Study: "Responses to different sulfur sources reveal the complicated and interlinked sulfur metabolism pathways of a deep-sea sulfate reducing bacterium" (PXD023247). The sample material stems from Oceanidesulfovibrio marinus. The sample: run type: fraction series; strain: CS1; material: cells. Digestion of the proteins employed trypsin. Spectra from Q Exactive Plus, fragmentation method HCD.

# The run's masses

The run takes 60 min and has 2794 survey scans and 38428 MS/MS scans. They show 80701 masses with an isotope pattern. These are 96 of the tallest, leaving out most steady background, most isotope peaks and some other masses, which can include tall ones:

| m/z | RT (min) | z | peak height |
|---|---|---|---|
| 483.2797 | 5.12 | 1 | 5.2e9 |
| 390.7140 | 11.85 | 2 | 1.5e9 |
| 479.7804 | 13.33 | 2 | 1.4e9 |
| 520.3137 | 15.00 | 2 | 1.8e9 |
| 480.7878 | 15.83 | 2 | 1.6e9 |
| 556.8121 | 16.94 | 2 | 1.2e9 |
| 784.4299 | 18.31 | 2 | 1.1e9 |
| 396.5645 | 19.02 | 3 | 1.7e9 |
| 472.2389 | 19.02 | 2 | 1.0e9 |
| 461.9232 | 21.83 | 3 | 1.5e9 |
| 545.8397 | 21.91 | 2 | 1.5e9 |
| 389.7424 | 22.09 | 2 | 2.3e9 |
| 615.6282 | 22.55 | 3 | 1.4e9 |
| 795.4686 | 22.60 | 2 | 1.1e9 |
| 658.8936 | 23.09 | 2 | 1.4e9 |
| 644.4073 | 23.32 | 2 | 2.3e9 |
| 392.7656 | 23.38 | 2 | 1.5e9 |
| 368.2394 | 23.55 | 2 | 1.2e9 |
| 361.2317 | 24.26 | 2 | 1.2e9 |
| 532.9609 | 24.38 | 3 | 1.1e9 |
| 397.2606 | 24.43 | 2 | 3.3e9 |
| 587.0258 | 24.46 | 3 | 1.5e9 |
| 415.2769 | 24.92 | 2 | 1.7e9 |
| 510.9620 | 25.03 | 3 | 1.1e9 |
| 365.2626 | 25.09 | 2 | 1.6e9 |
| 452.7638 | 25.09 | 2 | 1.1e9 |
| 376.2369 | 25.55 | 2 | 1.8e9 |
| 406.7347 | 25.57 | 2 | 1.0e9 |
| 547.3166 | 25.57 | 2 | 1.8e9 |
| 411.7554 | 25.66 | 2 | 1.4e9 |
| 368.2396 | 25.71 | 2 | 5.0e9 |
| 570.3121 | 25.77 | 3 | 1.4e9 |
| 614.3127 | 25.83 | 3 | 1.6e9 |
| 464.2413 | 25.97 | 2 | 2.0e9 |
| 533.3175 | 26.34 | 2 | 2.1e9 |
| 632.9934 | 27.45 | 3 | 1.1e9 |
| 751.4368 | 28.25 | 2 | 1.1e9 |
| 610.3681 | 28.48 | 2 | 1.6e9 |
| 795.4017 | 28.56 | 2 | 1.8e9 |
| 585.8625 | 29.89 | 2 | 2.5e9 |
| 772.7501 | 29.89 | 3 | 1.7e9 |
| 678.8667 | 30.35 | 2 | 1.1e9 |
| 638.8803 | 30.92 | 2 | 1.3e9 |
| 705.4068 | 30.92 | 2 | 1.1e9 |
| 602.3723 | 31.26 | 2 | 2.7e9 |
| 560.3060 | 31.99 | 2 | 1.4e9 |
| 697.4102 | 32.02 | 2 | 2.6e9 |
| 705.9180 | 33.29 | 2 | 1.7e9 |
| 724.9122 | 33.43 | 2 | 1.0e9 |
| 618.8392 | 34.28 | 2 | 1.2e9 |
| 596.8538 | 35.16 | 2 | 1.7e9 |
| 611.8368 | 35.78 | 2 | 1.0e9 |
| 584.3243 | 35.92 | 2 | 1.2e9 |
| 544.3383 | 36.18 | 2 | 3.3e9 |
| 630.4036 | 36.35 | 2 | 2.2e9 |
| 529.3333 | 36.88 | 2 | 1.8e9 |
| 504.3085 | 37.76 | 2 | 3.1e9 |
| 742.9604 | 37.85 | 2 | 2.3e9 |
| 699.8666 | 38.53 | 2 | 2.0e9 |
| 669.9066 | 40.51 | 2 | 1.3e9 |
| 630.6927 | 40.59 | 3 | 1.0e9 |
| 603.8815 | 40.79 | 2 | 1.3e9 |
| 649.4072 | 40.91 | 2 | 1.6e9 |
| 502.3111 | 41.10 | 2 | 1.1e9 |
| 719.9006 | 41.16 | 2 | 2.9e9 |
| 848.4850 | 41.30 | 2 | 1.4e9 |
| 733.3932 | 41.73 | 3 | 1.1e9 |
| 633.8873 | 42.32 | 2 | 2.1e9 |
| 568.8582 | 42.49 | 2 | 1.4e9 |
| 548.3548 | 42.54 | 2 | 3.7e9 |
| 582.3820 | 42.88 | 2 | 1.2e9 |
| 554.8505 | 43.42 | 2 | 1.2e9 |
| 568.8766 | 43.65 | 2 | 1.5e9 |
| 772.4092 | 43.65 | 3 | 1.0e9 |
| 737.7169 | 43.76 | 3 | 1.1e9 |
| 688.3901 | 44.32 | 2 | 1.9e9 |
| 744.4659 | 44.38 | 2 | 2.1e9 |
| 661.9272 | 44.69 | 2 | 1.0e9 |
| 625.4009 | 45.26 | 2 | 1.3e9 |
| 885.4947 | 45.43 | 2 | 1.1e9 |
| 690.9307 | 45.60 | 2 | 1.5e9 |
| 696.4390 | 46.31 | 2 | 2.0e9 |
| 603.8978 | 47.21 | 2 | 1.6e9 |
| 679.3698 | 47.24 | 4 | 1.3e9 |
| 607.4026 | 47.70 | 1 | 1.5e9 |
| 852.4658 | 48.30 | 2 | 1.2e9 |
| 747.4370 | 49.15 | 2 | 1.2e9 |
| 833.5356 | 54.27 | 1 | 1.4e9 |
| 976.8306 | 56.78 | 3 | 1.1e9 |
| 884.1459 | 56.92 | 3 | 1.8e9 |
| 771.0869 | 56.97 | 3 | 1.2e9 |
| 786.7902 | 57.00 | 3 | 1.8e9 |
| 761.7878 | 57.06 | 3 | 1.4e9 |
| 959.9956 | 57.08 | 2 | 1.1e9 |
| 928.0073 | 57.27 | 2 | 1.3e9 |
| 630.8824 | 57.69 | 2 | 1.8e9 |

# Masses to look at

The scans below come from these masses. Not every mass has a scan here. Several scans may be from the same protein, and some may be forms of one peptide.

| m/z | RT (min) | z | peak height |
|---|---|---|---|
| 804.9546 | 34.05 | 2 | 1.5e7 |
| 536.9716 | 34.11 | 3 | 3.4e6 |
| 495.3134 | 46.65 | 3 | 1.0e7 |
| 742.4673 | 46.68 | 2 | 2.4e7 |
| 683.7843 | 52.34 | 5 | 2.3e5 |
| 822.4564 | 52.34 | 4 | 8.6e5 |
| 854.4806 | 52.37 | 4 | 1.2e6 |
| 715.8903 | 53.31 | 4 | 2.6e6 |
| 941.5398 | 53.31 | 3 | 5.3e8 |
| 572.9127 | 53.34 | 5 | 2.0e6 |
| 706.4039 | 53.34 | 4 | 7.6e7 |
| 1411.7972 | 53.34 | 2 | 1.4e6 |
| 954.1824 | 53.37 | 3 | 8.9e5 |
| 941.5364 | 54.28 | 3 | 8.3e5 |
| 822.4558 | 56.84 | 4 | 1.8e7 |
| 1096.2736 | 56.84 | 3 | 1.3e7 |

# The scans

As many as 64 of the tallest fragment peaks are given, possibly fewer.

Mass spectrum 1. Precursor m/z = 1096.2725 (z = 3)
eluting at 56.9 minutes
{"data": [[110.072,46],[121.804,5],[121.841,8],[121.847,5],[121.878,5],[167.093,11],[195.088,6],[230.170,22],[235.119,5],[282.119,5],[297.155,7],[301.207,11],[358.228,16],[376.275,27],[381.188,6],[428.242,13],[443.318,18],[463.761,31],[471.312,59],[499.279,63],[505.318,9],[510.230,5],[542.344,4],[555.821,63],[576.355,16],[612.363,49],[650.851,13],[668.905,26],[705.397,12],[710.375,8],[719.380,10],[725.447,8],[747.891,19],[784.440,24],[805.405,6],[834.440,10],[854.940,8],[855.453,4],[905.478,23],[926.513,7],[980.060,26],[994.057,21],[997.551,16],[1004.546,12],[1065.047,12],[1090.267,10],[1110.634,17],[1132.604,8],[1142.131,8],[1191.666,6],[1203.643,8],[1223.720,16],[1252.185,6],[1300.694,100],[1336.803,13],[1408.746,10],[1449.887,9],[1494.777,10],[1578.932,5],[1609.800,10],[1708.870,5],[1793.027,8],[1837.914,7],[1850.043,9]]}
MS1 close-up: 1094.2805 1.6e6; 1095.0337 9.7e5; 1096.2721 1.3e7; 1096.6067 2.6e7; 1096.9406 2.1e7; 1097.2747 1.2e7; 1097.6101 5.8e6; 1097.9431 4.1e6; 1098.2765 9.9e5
Peak identities: 376.275 = y1 +K[TMT6plex]; 505.318 = y2 +E; 576.355 = y3 +A; 705.397 = y4 +E; 834.440 = y5 +E; 905.478 = y6 +A; 1004.546 = y7 +V; 1132.604 = y8 +Q; 1203.643 = y9 +A; 1300.694 = y10 +P; 650.851 = y10++; 719.380 = y11++ +H; 1494.777 = y12 +G; 747.891 = y12++; 1609.800 = y13 +D; 805.405 = y13++; 1708.870 = y14 +V; 854.940 = y14++; 1837.914 = y15 +E; 1252.185 = y22++; 1408.746 = y25++ +PTD; 301.207 = b1 +[TMT6plex]-A; 358.228 = b2 +G; 471.312 = b3 +L; 784.440 = b6 +PTD; 926.513 = b8 +AA; 997.551 = b9 +A; 1110.634 = b10 +L; 1223.720 = b11 +L; 1336.803 = b12 +L; 1449.887 = b13 +I; 1578.932 = b14 +E; 1793.027 = b16 +VD; 1850.043 = b17 +G; 994.057 = b18++ +H; 1142.131 = b21++ +PAQ; 1191.666 = b22++ +V; 710.375 = y11-H2O++; 443.318 = a3; 1090.267 = p-H2O+++; 167.093 = internal GH-CO; 195.088 = internal GH; 235.119 = internal HP; 297.155 = internal PAQ; 110.072 = imm. H; 230.170 = cleaved tag
Sequence: [TMT6plex]-AGLPTDAAALLLIEVDGHPAQVAEEAEK[TMT6plex] [0.99]
From: FAD-binding protein (DQK91_10490, A0A6P1ZFW2)

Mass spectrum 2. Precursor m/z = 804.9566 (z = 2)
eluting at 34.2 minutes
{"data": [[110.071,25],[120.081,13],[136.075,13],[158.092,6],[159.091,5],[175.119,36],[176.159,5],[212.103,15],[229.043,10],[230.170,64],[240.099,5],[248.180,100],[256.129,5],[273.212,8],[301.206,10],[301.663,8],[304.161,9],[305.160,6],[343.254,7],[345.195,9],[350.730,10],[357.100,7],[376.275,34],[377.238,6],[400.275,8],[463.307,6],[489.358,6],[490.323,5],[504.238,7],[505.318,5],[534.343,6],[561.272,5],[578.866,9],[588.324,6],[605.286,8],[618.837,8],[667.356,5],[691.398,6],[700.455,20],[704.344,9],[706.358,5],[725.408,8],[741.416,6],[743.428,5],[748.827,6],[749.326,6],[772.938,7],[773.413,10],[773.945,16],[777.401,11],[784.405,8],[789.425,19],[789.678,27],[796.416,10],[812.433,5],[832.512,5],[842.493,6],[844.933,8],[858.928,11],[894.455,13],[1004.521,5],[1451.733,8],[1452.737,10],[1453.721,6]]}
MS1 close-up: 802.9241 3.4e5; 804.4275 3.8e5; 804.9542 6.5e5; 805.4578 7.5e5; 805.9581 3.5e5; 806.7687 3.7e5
Peak identities: 376.275 = y1 +K[TMT6plex]; 463.307 = y2 +S; 534.343 = y3 +A; 832.512 = y6 +VQA; 301.206 = b1 +[TMT6plex]-A; 400.275 = b2 +V; 777.401 = b5 +FDD; 1004.521 = b7 +VQ; 273.212 = a1; 120.081 = imm. F; 230.170 = cleaved tag
Sequence: [TMT6plex]-AVFDDVQAASK[TMT6plex] [0.85]
From: FAD-binding protein (DQK91_10490, A0A6P1ZFW2)

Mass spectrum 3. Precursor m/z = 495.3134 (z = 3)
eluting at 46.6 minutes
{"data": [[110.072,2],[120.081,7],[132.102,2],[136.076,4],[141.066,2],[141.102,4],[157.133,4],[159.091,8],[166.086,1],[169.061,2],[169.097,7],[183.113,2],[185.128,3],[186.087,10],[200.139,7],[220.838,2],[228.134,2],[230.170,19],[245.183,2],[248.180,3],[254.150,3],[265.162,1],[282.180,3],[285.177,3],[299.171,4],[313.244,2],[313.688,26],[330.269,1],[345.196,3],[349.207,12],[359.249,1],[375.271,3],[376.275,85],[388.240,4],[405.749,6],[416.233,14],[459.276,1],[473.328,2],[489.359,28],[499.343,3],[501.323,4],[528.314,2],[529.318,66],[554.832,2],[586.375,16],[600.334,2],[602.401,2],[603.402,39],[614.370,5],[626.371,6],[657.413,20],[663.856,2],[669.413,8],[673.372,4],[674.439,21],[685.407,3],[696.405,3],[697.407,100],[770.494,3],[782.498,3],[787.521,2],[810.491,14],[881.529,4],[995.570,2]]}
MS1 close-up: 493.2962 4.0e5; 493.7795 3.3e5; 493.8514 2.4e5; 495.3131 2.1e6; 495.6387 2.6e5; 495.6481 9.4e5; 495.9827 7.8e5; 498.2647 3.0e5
Peak identities: 376.275 = y1 +K[TMT6plex]; 489.359 = y2 +L; 245.183 = y2++; 603.402 = y3 +N; 674.439 = y4 +A; 787.521 = y5 +L; 345.196 = b1 +[TMT6plex]-D; 416.233 = b2 +A; 529.318 = b3 +L; 626.371 = b4 +P; 697.407 = b5 +A; 810.491 = b6 +L; 881.529 = b7 +A; 995.570 = b8 +N; 359.249 = y1-NH3; 586.375 = y3-NH3; 657.413 = y4-NH3; 770.494 = y5-NH3; 388.240 = a2; 501.323 = a3; 669.413 = a5; 782.498 = a6; 141.102 = internal PA-CO; 157.133 = internal AL-CO; 169.097 = internal PA; 185.128 = internal AL; 186.087 = internal AN; 200.139 = internal NL-CO; 228.134 = internal NL; 282.180 = internal ALP; 299.171 = internal LAN; 230.170 = cleaved tag
Sequence: [TMT6plex]-DALPALANLK[TMT6plex] [0.99]
From: FAD-binding protein (DQK91_10490, A0A6P1ZFW2)

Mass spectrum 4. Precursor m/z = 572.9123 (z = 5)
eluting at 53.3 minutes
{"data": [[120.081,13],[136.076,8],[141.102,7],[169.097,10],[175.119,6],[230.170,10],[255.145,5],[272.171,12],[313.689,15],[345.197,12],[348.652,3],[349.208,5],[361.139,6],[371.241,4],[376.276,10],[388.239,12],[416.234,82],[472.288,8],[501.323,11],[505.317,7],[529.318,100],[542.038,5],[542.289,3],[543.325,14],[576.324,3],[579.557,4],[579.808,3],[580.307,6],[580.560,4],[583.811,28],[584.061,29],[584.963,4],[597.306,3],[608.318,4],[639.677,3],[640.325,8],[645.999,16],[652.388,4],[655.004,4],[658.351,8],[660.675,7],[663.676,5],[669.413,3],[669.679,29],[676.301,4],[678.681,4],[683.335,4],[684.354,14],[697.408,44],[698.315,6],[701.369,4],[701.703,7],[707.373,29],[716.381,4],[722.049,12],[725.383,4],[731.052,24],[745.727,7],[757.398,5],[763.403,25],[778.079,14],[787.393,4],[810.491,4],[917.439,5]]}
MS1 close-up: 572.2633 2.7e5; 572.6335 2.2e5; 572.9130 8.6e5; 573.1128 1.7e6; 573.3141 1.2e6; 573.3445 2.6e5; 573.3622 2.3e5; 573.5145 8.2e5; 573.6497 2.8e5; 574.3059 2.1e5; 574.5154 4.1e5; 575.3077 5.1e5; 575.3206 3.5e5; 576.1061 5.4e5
Against scan 3, this peptide measures about 1376.61 Da heavier. The peaks in common include that scan's b1, b2, b3, b5 and b6.
Peak identities: 175.119 = y1 +R; 272.171 = y2 +P; 371.241 = y3 +V; 472.288 = y4 +T; 543.325 = y5 +A; 658.351 = y6 +D; 698.315 = y12++; 584.963 = y13+++ +K[TMT6plex]; 660.675 = y15+++ +NL; 684.354 = y16+++ +A; 722.049 = y17+++ +L; 745.727 = y18+++ +A; 778.079 = y19+++ +P; 345.197 = b1 +[TMT6plex]-D; 416.234 = b2 +A; 529.318 = b3 +L; 697.408 = b5 +PA; 810.491 = b6 +L; 255.145 = y2-NH3; 388.239 = a2; 501.323 = a3; 669.413 = a5; 141.102 = internal PA-CO; 169.097 = internal PA; 230.170 = cleaved tag
Sequence: [TMT6plex]-DALPALANLK[TMT6plex]PTC[Carbamidomethyl]VLEDATVPR and a calcium ion in place of two protons (+37.947 Da), position not fixed by the fragments [0.90]
From: FAD-binding protein (DQK91_10490, A0A6P1ZFW2)

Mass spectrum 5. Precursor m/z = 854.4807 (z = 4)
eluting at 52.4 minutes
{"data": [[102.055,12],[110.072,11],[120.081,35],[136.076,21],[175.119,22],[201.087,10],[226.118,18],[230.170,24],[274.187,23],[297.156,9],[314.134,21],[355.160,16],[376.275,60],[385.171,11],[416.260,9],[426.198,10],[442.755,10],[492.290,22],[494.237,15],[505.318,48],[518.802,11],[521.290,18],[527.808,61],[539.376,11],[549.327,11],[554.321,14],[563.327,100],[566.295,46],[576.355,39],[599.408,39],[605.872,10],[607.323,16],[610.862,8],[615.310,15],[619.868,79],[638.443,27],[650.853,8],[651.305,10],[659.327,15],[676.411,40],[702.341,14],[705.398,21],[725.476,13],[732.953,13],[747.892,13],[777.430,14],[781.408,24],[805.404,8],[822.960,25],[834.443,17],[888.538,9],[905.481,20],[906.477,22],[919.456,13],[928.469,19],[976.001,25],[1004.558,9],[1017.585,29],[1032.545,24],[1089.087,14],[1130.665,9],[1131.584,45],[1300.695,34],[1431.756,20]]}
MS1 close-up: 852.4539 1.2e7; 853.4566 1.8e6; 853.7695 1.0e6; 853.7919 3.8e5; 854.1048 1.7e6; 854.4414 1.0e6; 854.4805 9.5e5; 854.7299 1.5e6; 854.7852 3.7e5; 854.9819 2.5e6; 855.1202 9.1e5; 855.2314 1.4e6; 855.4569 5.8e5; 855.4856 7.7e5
Compared with scan 1, this peptide measures about 128.10 Da heavier. The peaks in common include that scan's y3, y4, y5, y6, y10, y10++, y12++ and y13++. Moved by the same mass: that scan's b3 to 599.408 (b4 here).
Peak identities: 376.275 = y1 +K[TMT6plex]; 505.318 = y2 +E; 576.355 = y3 +A; 705.398 = y4 +E; 834.443 = y5 +E; 905.481 = y6 +A; 1300.695 = y10; 650.853 = y10++; 747.892 = y12++ +GH; 805.404 = y13++ +D; 919.456 = y15++ +EV; 976.001 = y16++ +I; 1032.545 = y17++ +L; 1089.087 = y18++ +L; 599.408 = b4; 492.290 = b8++; 527.808 = b9++ +A; 563.327 = b10++ +A; 619.868 = b11++ +L; 676.411 = b12++ +L; 732.953 = b13++ +L; 518.802 = b9-H2O++; 554.321 = b10-H2O++; 610.862 = b11-H2O++; 201.087 = internal AE; 297.156 = internal PAQ; 314.134 = internal PTD; 385.171 = internal PTDA; 102.055 = imm. E; 110.072 = imm. H; 230.170 = cleaved tag; 906.477 = y6 13C
Sequence: [TMT6plex]-KAGLPTDAAALLLIEVDGHPAQVAEEAEK[TMT6plex] [0.85] / K[TMT6plex]AGLPTDAAALLLIEVDGHPAQVAEEAEK[TMT6plex] [0.15]
From: FAD-binding protein (DQK91_10490, A0A6P1ZFW2)

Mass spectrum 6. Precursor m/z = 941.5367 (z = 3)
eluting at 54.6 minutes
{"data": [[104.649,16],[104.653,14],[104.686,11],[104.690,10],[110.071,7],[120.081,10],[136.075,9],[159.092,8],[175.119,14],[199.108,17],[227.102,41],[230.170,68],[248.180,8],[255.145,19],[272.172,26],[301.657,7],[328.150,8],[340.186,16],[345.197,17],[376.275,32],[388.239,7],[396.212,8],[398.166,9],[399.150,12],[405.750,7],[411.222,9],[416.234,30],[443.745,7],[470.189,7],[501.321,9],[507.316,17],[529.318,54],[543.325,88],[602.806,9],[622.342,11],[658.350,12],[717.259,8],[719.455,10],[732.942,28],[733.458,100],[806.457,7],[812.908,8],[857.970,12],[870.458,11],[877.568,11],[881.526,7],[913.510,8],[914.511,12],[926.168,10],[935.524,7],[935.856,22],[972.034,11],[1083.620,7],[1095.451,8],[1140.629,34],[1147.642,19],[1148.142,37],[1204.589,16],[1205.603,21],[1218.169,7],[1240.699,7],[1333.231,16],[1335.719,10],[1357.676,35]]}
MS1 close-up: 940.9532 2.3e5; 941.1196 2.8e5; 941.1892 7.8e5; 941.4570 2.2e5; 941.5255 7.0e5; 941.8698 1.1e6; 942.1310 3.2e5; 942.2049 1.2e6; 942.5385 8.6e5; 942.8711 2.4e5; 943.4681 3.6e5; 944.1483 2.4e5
Relative to scan 4, this peptide measures about 37.94 Da lighter. Shared peaks include scan 4's b1, b2, b3, y1, y2, y5 and y6.
Peak identities: 175.119 = y1 +R; 272.172 = y2 +P; 543.325 = y5 +ATV; 658.350 = y6 +D; 1357.676 = y12; 857.970 = y13++ +K[TMT6plex]; 914.511 = y14++ +L; 1147.642 = y19++; 345.197 = b1 +[TMT6plex]-D; 416.234 = b2 +A; 529.318 = b3 +L; 881.526 = b7; 733.458 = b10++ +NLK[TMT6plex]; 1140.629 = b17++; 255.145 = y2-NH3; 1218.169 = b19-NH3++; 388.239 = a2; 501.321 = a3; 935.524 = p-H2O+++; 935.856 = p-NH3+++; 199.108 = internal PT; 230.170 = cleaved tag; 1148.142 = y19++ 13C
Sequence: [TMT6plex]-DALPALANLK[TMT6plex]PTC[Carbamidomethyl]VLEDATVPR [0.99]
From: FAD-binding protein (DQK91_10490, A0A6P1ZFW2)

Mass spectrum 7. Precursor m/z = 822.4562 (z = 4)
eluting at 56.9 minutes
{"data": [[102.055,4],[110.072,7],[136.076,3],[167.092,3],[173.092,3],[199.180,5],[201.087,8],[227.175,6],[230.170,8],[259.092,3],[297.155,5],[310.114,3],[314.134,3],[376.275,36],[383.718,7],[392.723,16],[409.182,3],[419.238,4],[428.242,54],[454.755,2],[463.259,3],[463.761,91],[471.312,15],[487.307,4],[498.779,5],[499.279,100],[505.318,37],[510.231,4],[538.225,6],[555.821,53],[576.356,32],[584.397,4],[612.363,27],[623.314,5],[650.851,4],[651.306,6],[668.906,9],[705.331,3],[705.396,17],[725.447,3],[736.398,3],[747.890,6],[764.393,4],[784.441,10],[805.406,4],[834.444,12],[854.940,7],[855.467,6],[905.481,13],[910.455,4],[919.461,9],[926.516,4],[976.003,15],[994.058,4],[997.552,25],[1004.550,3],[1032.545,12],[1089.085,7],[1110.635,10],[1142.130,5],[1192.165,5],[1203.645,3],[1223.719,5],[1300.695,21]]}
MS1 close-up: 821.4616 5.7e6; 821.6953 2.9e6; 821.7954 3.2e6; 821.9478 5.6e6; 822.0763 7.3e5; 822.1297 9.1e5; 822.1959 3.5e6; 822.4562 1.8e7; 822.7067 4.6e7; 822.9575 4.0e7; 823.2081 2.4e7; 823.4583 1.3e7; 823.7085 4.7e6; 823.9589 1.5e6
Same neutral mass as scan 1, at another charge and at about the same time. Shared peaks include that scan's y6, y7, y9, y10, y10++, y12++, y13++ and y14++.
Peak identities: 376.275 = y1 +K[TMT6plex]; 505.318 = y2 +E; 576.356 = y3 +A; 705.396 = y4 +E; 834.444 = y5 +E; 905.481 = y6 +A; 1004.550 = y7 +V; 1203.645 = y9 +AQ; 1300.695 = y10 +P; 650.851 = y10++; 747.890 = y12++ +GH; 805.406 = y13++ +D; 854.940 = y14++ +V; 919.461 = y15++ +E; 976.003 = y16++ +I; 1032.545 = y17++ +L; 1089.085 = y18++ +L; 471.312 = b3 +[TMT6plex]-AGL; 784.441 = b6 +PTD; 926.516 = b8 +AA; 997.552 = b9 +A; 1110.635 = b10 +L; 1223.719 = b11 +L; 994.058 = b18++; 1142.130 = b21++ +PAQ; 487.307 = y2-H2O; 910.455 = y15-H2O++; 173.092 = internal AE-CO; 199.180 = internal LL-CO; 201.087 = internal AE; 227.175 = internal LL; 259.092 = internal EE; 297.155 = internal PAQ; 310.114 = internal DGH; 314.134 = internal PTD; 409.182 = internal VDGH; 102.055 = imm. E; 110.072 = imm. H; 230.170 = cleaved tag
Sequence: [TMT6plex]-AGLPTDAAALLLIEVDGHPAQVAEEAEK[TMT6plex] [0.99]
From: FAD-binding protein (DQK91_10490, A0A6P1ZFW2)

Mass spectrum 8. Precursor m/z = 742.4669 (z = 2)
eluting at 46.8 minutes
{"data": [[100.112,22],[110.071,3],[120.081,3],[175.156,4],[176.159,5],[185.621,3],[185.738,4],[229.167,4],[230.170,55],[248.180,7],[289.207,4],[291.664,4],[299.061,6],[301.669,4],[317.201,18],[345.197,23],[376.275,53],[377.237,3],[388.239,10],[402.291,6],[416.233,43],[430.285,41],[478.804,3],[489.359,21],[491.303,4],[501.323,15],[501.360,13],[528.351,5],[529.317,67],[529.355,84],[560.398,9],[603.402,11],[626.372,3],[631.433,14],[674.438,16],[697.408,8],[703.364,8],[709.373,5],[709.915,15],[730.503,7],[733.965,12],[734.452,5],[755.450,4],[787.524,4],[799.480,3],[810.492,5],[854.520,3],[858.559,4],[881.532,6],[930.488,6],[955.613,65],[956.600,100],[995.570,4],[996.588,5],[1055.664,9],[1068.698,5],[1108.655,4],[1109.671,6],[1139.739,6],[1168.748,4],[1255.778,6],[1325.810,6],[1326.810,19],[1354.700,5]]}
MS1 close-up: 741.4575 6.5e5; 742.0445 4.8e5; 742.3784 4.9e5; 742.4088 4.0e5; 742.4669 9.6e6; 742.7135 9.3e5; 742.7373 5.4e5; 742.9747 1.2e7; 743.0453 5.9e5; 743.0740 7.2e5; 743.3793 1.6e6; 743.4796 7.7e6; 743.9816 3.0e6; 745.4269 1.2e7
The same neutral mass as scan 3, in a different charge state and at about the same time. Recurring here: scan 3's b6, b7, b8, y1, y2, y3, y4 and y5.
Peak identities: 376.275 = y1 +K[TMT6plex]; 489.359 = y2 +L; 603.402 = y3 +N; 674.438 = y4 +A; 787.524 = y5 +L; 858.559 = y6 +A; 955.613 = y7 +P; 1068.698 = y8 +L; 1139.739 = y9 +A; 345.197 = b1 +[TMT6plex]-D; 416.233 = b2 +A; 529.317 = b3 +L; 626.372 = b4 +P; 697.408 = b5 +A; 810.492 = b6 +L; 881.532 = b7 +A; 995.570 = b8 +N; 1108.655 = b9 +L; 317.201 = a1; 388.239 = a2; 501.323 = a3; 230.170 = cleaved tag
Sequence: [TMT6plex]-DALPALANLK[TMT6plex] [0.99]
From: FAD-binding protein (DQK91_10490, A0A6P1ZFW2)

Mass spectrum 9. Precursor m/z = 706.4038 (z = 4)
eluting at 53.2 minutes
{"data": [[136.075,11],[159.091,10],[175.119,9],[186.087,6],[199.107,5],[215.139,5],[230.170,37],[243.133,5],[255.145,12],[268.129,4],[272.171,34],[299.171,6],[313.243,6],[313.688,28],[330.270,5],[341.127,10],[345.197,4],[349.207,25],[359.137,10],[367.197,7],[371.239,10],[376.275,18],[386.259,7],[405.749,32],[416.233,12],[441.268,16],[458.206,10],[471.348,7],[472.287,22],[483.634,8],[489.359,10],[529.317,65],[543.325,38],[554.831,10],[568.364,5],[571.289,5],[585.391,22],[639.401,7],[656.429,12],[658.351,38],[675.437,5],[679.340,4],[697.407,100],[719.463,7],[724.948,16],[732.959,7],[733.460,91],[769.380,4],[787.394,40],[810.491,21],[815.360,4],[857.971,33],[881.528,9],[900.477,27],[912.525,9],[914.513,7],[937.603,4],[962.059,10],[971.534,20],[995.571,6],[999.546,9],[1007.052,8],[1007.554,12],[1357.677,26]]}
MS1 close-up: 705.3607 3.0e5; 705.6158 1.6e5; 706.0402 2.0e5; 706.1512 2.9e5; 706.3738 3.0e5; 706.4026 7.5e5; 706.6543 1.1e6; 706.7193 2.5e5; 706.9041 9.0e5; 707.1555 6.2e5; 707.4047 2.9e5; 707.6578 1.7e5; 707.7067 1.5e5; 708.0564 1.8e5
The same neutral mass as scan 6, in a different charge state. Recurring here: scan 6's b10++, y1, y2, y5, y6, y12, y13++ and y14++.
Peak identities: 175.119 = y1 +R; 272.171 = y2 +P; 371.239 = y3 +V; 472.287 = y4 +T; 543.325 = y5 +A; 658.351 = y6 +D; 787.394 = y7 +E; 900.477 = y8 +L; 999.546 = y9 +V; 1357.677 = y12 +PTC[Carbamidomethyl]; 679.340 = y12++; 857.971 = y13++ +K[TMT6plex]; 914.513 = y14++ +L; 971.534 = y15++ +N; 1007.052 = y16++ +A; 345.197 = b1 +[TMT6plex]-D; 416.233 = b2 +A; 529.317 = b3 +L; 697.407 = b5 +PA; 810.491 = b6 +L; 881.528 = b7 +A; 995.571 = b8 +N; 733.460 = b10++ +LK[TMT6plex]; 912.525 = b13++ +PTC[Carbamidomethyl]; 962.059 = b14++ +V; 255.145 = y2-NH3; 769.380 = y7-H2O; 571.289 = y10-H2O++; 724.948 = b10-NH3++; 186.087 = internal AN; 199.107 = internal PT; 215.139 = internal LE-CO; 243.133 = internal LE; 299.171 = internal LAN; 341.127 = internal PTC[Carbamidomethyl]-H2O; 359.137 = internal PTC[Carbamidomethyl]; 458.206 = internal PTC[Carbamidomethyl]V; 471.348 = internal LK[TMT6plex]; 585.391 = internal NLK[TMT6plex]; 656.429 = internal ANLK[TMT6plex]; 230.170 = cleaved tag; 1007.554 = y16++ 13C
Sequence: [TMT6plex]-DALPALANLK[TMT6plex]PTC[Carbamidomethyl]VLEDATVPR [0.99]
From: FAD-binding protein (DQK91_10490, A0A6P1ZFW2)

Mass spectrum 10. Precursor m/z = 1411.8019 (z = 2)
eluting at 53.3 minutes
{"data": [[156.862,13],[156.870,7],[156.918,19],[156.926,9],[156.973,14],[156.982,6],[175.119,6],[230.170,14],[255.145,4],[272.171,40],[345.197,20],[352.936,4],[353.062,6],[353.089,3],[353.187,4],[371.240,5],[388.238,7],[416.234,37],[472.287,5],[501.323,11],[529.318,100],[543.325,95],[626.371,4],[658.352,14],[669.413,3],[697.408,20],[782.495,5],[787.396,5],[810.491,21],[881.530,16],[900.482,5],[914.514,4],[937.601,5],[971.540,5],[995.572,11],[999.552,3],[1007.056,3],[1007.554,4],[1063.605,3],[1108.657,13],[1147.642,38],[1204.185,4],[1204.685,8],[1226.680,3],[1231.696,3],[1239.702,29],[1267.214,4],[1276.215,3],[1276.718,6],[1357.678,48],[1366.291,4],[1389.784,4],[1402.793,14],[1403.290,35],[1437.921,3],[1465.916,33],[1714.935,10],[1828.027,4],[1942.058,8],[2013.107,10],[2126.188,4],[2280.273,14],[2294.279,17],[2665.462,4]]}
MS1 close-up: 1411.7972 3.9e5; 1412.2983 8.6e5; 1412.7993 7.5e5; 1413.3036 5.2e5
The same neutral mass as scan 6, at another charge. Recurring here: scan 6's b7, y1, y2, y5, y6, y12, y14++ and y19++.
Peak identities: 175.119 = y1 +R; 272.171 = y2 +P; 371.240 = y3 +V; 472.287 = y4 +T; 543.325 = y5 +A; 658.352 = y6 +D; 787.396 = y7 +E; 900.482 = y8 +L; 999.552 = y9 +V; 1357.678 = y12 +PTC[Carbamidomethyl]; 1714.935 = y13 +K[TMT6plex]; 1828.027 = y14 +L; 914.514 = y14++; 1942.058 = y15 +N; 971.540 = y15++; 2013.107 = y16 +A; 1007.056 = y16++; 2126.188 = y17 +L; 1063.605 = y17++; 2294.279 = y19 +PA; 1147.642 = y19++; 1204.185 = y20++ +L; 1239.702 = y21++ +A; 345.197 = b1 +[TMT6plex]-D; 416.234 = b2 +A; 529.318 = b3 +L; 626.371 = b4 +P; 697.408 = b5 +A; 810.491 = b6 +L; 881.530 = b7 +A; 995.572 = b8 +N; 1108.657 = b9 +L; 1465.916 = b10 +K[TMT6plex]; 2280.273 = b17; 1226.680 = b19++ +AT; 1276.215 = b20++ +V; 255.145 = y2-NH3; 1267.214 = b20-H2O++; 388.238 = a2; 501.323 = a3; 669.413 = a5; 782.495 = a6; 1437.921 = a10; 1402.793 = p-H2O++; 1403.290 = p-NH3++; 230.170 = cleaved tag; 1007.554 = y16++ 13C; 1204.685 = y20++ 13C; 1276.718 = b20++ 13C
Sequence: [TMT6plex]-DALPALANLK[TMT6plex]PTC[Carbamidomethyl]VLEDATVPR [0.99]
From: FAD-binding protein (DQK91_10490, A0A6P1ZFW2)

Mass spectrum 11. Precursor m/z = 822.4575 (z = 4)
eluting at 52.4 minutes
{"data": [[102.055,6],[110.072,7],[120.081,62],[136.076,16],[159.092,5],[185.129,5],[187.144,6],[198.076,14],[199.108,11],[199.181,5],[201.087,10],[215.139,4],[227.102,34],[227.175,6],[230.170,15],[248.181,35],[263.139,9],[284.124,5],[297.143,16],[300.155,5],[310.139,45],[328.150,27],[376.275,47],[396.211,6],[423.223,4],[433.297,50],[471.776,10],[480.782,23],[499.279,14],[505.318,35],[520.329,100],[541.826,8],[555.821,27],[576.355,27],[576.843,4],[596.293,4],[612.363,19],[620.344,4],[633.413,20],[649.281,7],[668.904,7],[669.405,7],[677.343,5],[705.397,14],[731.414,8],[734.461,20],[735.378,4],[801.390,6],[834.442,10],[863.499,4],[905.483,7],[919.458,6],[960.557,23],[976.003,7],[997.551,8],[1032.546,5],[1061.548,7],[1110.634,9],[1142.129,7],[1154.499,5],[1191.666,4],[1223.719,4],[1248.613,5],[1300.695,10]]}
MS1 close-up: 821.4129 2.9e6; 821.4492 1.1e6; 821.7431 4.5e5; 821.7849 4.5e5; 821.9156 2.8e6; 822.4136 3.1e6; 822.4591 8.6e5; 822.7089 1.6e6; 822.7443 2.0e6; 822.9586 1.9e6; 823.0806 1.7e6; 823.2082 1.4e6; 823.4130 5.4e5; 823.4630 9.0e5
The same precursor as scan 7, but 4 min earlier. Shared peaks include scan 7's y3, y4, y5, y6, y10, y15++, y16++ and y17++.
Peak identities: 376.275 = y1 +K[TMT6plex]; 505.318 = y2 +E; 576.355 = y3 +A; 705.397 = y4 +E; 834.442 = y5 +E; 905.483 = y6 +A; 1300.695 = y10; 919.458 = y15++; 976.003 = y16++ +I; 1032.546 = y17++ +L; 997.551 = b9; 1110.634 = b10 +L; 1223.719 = b11 +L; 1142.129 = b21++; 1191.666 = b22++ +V; 300.155 = internal VAE; 102.055 = imm. E; 110.072 = imm. H; 230.170 = cleaved tag
Sequence: [TMT6plex]-AGLPTDAAALLLIEVDGHPAQVAEEAEK[TMT6plex] [0.99]
From: FAD-binding protein (DQK91_10490, A0A6P1ZFW2)

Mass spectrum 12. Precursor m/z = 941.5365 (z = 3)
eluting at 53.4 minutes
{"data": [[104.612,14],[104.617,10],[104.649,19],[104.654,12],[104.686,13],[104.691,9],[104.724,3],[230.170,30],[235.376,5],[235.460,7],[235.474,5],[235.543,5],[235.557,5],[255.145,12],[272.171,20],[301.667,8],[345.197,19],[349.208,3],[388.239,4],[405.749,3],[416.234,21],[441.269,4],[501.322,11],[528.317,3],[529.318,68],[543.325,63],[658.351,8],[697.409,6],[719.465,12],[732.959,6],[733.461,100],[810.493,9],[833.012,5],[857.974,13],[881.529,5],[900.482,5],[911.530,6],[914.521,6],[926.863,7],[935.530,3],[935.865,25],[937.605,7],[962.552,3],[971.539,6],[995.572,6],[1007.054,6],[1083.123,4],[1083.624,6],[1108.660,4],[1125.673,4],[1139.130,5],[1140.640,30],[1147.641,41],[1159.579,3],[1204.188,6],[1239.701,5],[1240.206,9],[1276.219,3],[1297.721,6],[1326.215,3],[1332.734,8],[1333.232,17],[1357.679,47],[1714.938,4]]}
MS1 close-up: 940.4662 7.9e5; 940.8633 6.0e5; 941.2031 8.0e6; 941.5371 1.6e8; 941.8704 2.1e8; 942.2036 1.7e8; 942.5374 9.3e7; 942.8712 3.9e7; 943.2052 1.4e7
The same precursor as scan 6. Recurring here: scan 6's b17++, y2, y5, y6, y12, y13++, y14++ and y19++.
Peak identities: 272.171 = y2 +PR; 543.325 = y5 +ATV; 658.351 = y6 +D; 900.482 = y8 +LE; 1159.579 = y10 +C[Carbamidomethyl]V; 1357.679 = y12 +PT; 1714.938 = y13 +K[TMT6plex]; 857.974 = y13++; 914.521 = y14++ +L; 971.539 = y15++ +N; 1007.054 = y16++ +A; 1147.641 = y19++ +PAL; 1204.188 = y20++ +L; 1239.701 = y21++ +A; 345.197 = b1 +[TMT6plex]-D; 416.234 = b2 +A; 529.318 = b3 +L; 697.409 = b5 +PA; 810.493 = b6 +L; 881.529 = b7 +A; 995.572 = b8 +N; 1108.660 = b9 +L; 733.461 = b10++ +K[TMT6plex]; 1083.123 = b16++; 1140.640 = b17++ +D; 1276.219 = b20++ +ATV; 255.145 = y2-NH3; 1139.130 = y19-NH3++; 388.239 = a2; 501.322 = a3; 935.530 = p-H2O+++; 935.865 = p-NH3+++; 230.170 = cleaved tag; 1083.624 = b16++ 13C; 1240.206 = y21++ 13C
Sequence: [TMT6plex]-DALPALANLK[TMT6plex]PTC[Carbamidomethyl]VLEDATVPR [0.99]
From: FAD-binding protein (DQK91_10490, A0A6P1ZFW2)

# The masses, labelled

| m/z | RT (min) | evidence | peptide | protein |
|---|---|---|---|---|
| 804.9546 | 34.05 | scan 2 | [TMT6plex]-AVFDDVQAASK[TMT6plex] | FAD-binding protein (A0A6P1ZFW2) |
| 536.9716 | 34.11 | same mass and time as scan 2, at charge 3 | [TMT6plex]-AVFDDVQAASK[TMT6plex] | FAD-binding protein (A0A6P1ZFW2) |
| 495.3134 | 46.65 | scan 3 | [TMT6plex]-DALPALANLK[TMT6plex] | FAD-binding protein (A0A6P1ZFW2) |
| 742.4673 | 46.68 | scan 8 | [TMT6plex]-DALPALANLK[TMT6plex] | FAD-binding protein (A0A6P1ZFW2) |
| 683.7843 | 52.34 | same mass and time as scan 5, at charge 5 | [TMT6plex]-KAGLPTDAAALLLIEVDGHPAQVAEEAEK[TMT6plex] (site uncertain) | FAD-binding protein (A0A6P1ZFW2) |
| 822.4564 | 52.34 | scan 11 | [TMT6plex]-AGLPTDAAALLLIEVDGHPAQVAEEAEK[TMT6plex] | FAD-binding protein (A0A6P1ZFW2) |
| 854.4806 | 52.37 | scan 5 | [TMT6plex]-KAGLPTDAAALLLIEVDGHPAQVAEEAEK[TMT6plex] (site uncertain) | FAD-binding protein (A0A6P1ZFW2) |
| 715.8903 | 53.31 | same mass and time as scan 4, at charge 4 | [TMT6plex]-DALPALANLK[TMT6plex]PTC[Carbamidomethyl]VLEDATVPR + a calcium ion in place of two protons (+37.947 Da) (site open) | FAD-binding protein (A0A6P1ZFW2) |
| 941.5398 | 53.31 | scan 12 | [TMT6plex]-DALPALANLK[TMT6plex]PTC[Carbamidomethyl]VLEDATVPR | FAD-binding protein (A0A6P1ZFW2) |
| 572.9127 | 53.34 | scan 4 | [TMT6plex]-DALPALANLK[TMT6plex]PTC[Carbamidomethyl]VLEDATVPR + a calcium ion in place of two protons (+37.947 Da) (site open) | FAD-binding protein (A0A6P1ZFW2) |
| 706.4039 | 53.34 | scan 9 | [TMT6plex]-DALPALANLK[TMT6plex]PTC[Carbamidomethyl]VLEDATVPR | FAD-binding protein (A0A6P1ZFW2) |
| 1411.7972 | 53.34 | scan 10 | [TMT6plex]-DALPALANLK[TMT6plex]PTC[Carbamidomethyl]VLEDATVPR | FAD-binding protein (A0A6P1ZFW2) |
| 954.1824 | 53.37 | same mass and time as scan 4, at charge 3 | [TMT6plex]-DALPALANLK[TMT6plex]PTC[Carbamidomethyl]VLEDATVPR and a calcium ion in place of two protons (+37.947 Da), position not fixed by the fragments | FAD-binding protein (A0A6P1ZFW2) |
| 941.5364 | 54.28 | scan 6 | [TMT6plex]-DALPALANLK[TMT6plex]PTC[Carbamidomethyl]VLEDATVPR | FAD-binding protein (A0A6P1ZFW2) |
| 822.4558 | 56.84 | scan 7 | [TMT6plex]-AGLPTDAAALLLIEVDGHPAQVAEEAEK[TMT6plex] | FAD-binding protein (A0A6P1ZFW2) |
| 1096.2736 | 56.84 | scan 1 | [TMT6plex]-AGLPTDAAALLLIEVDGHPAQVAEEAEK[TMT6plex] | FAD-binding protein (A0A6P1ZFW2) |

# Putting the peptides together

- Scans 1, 2, 3, 4, 5, 6, 7, 8, 9, 10, 11 and 12: 5 peptides of FAD-binding protein (DQK91_10490, A0A6P1ZFW2). These scans cover residues 225-235, 266-294 and 325-346 of its 463 residues.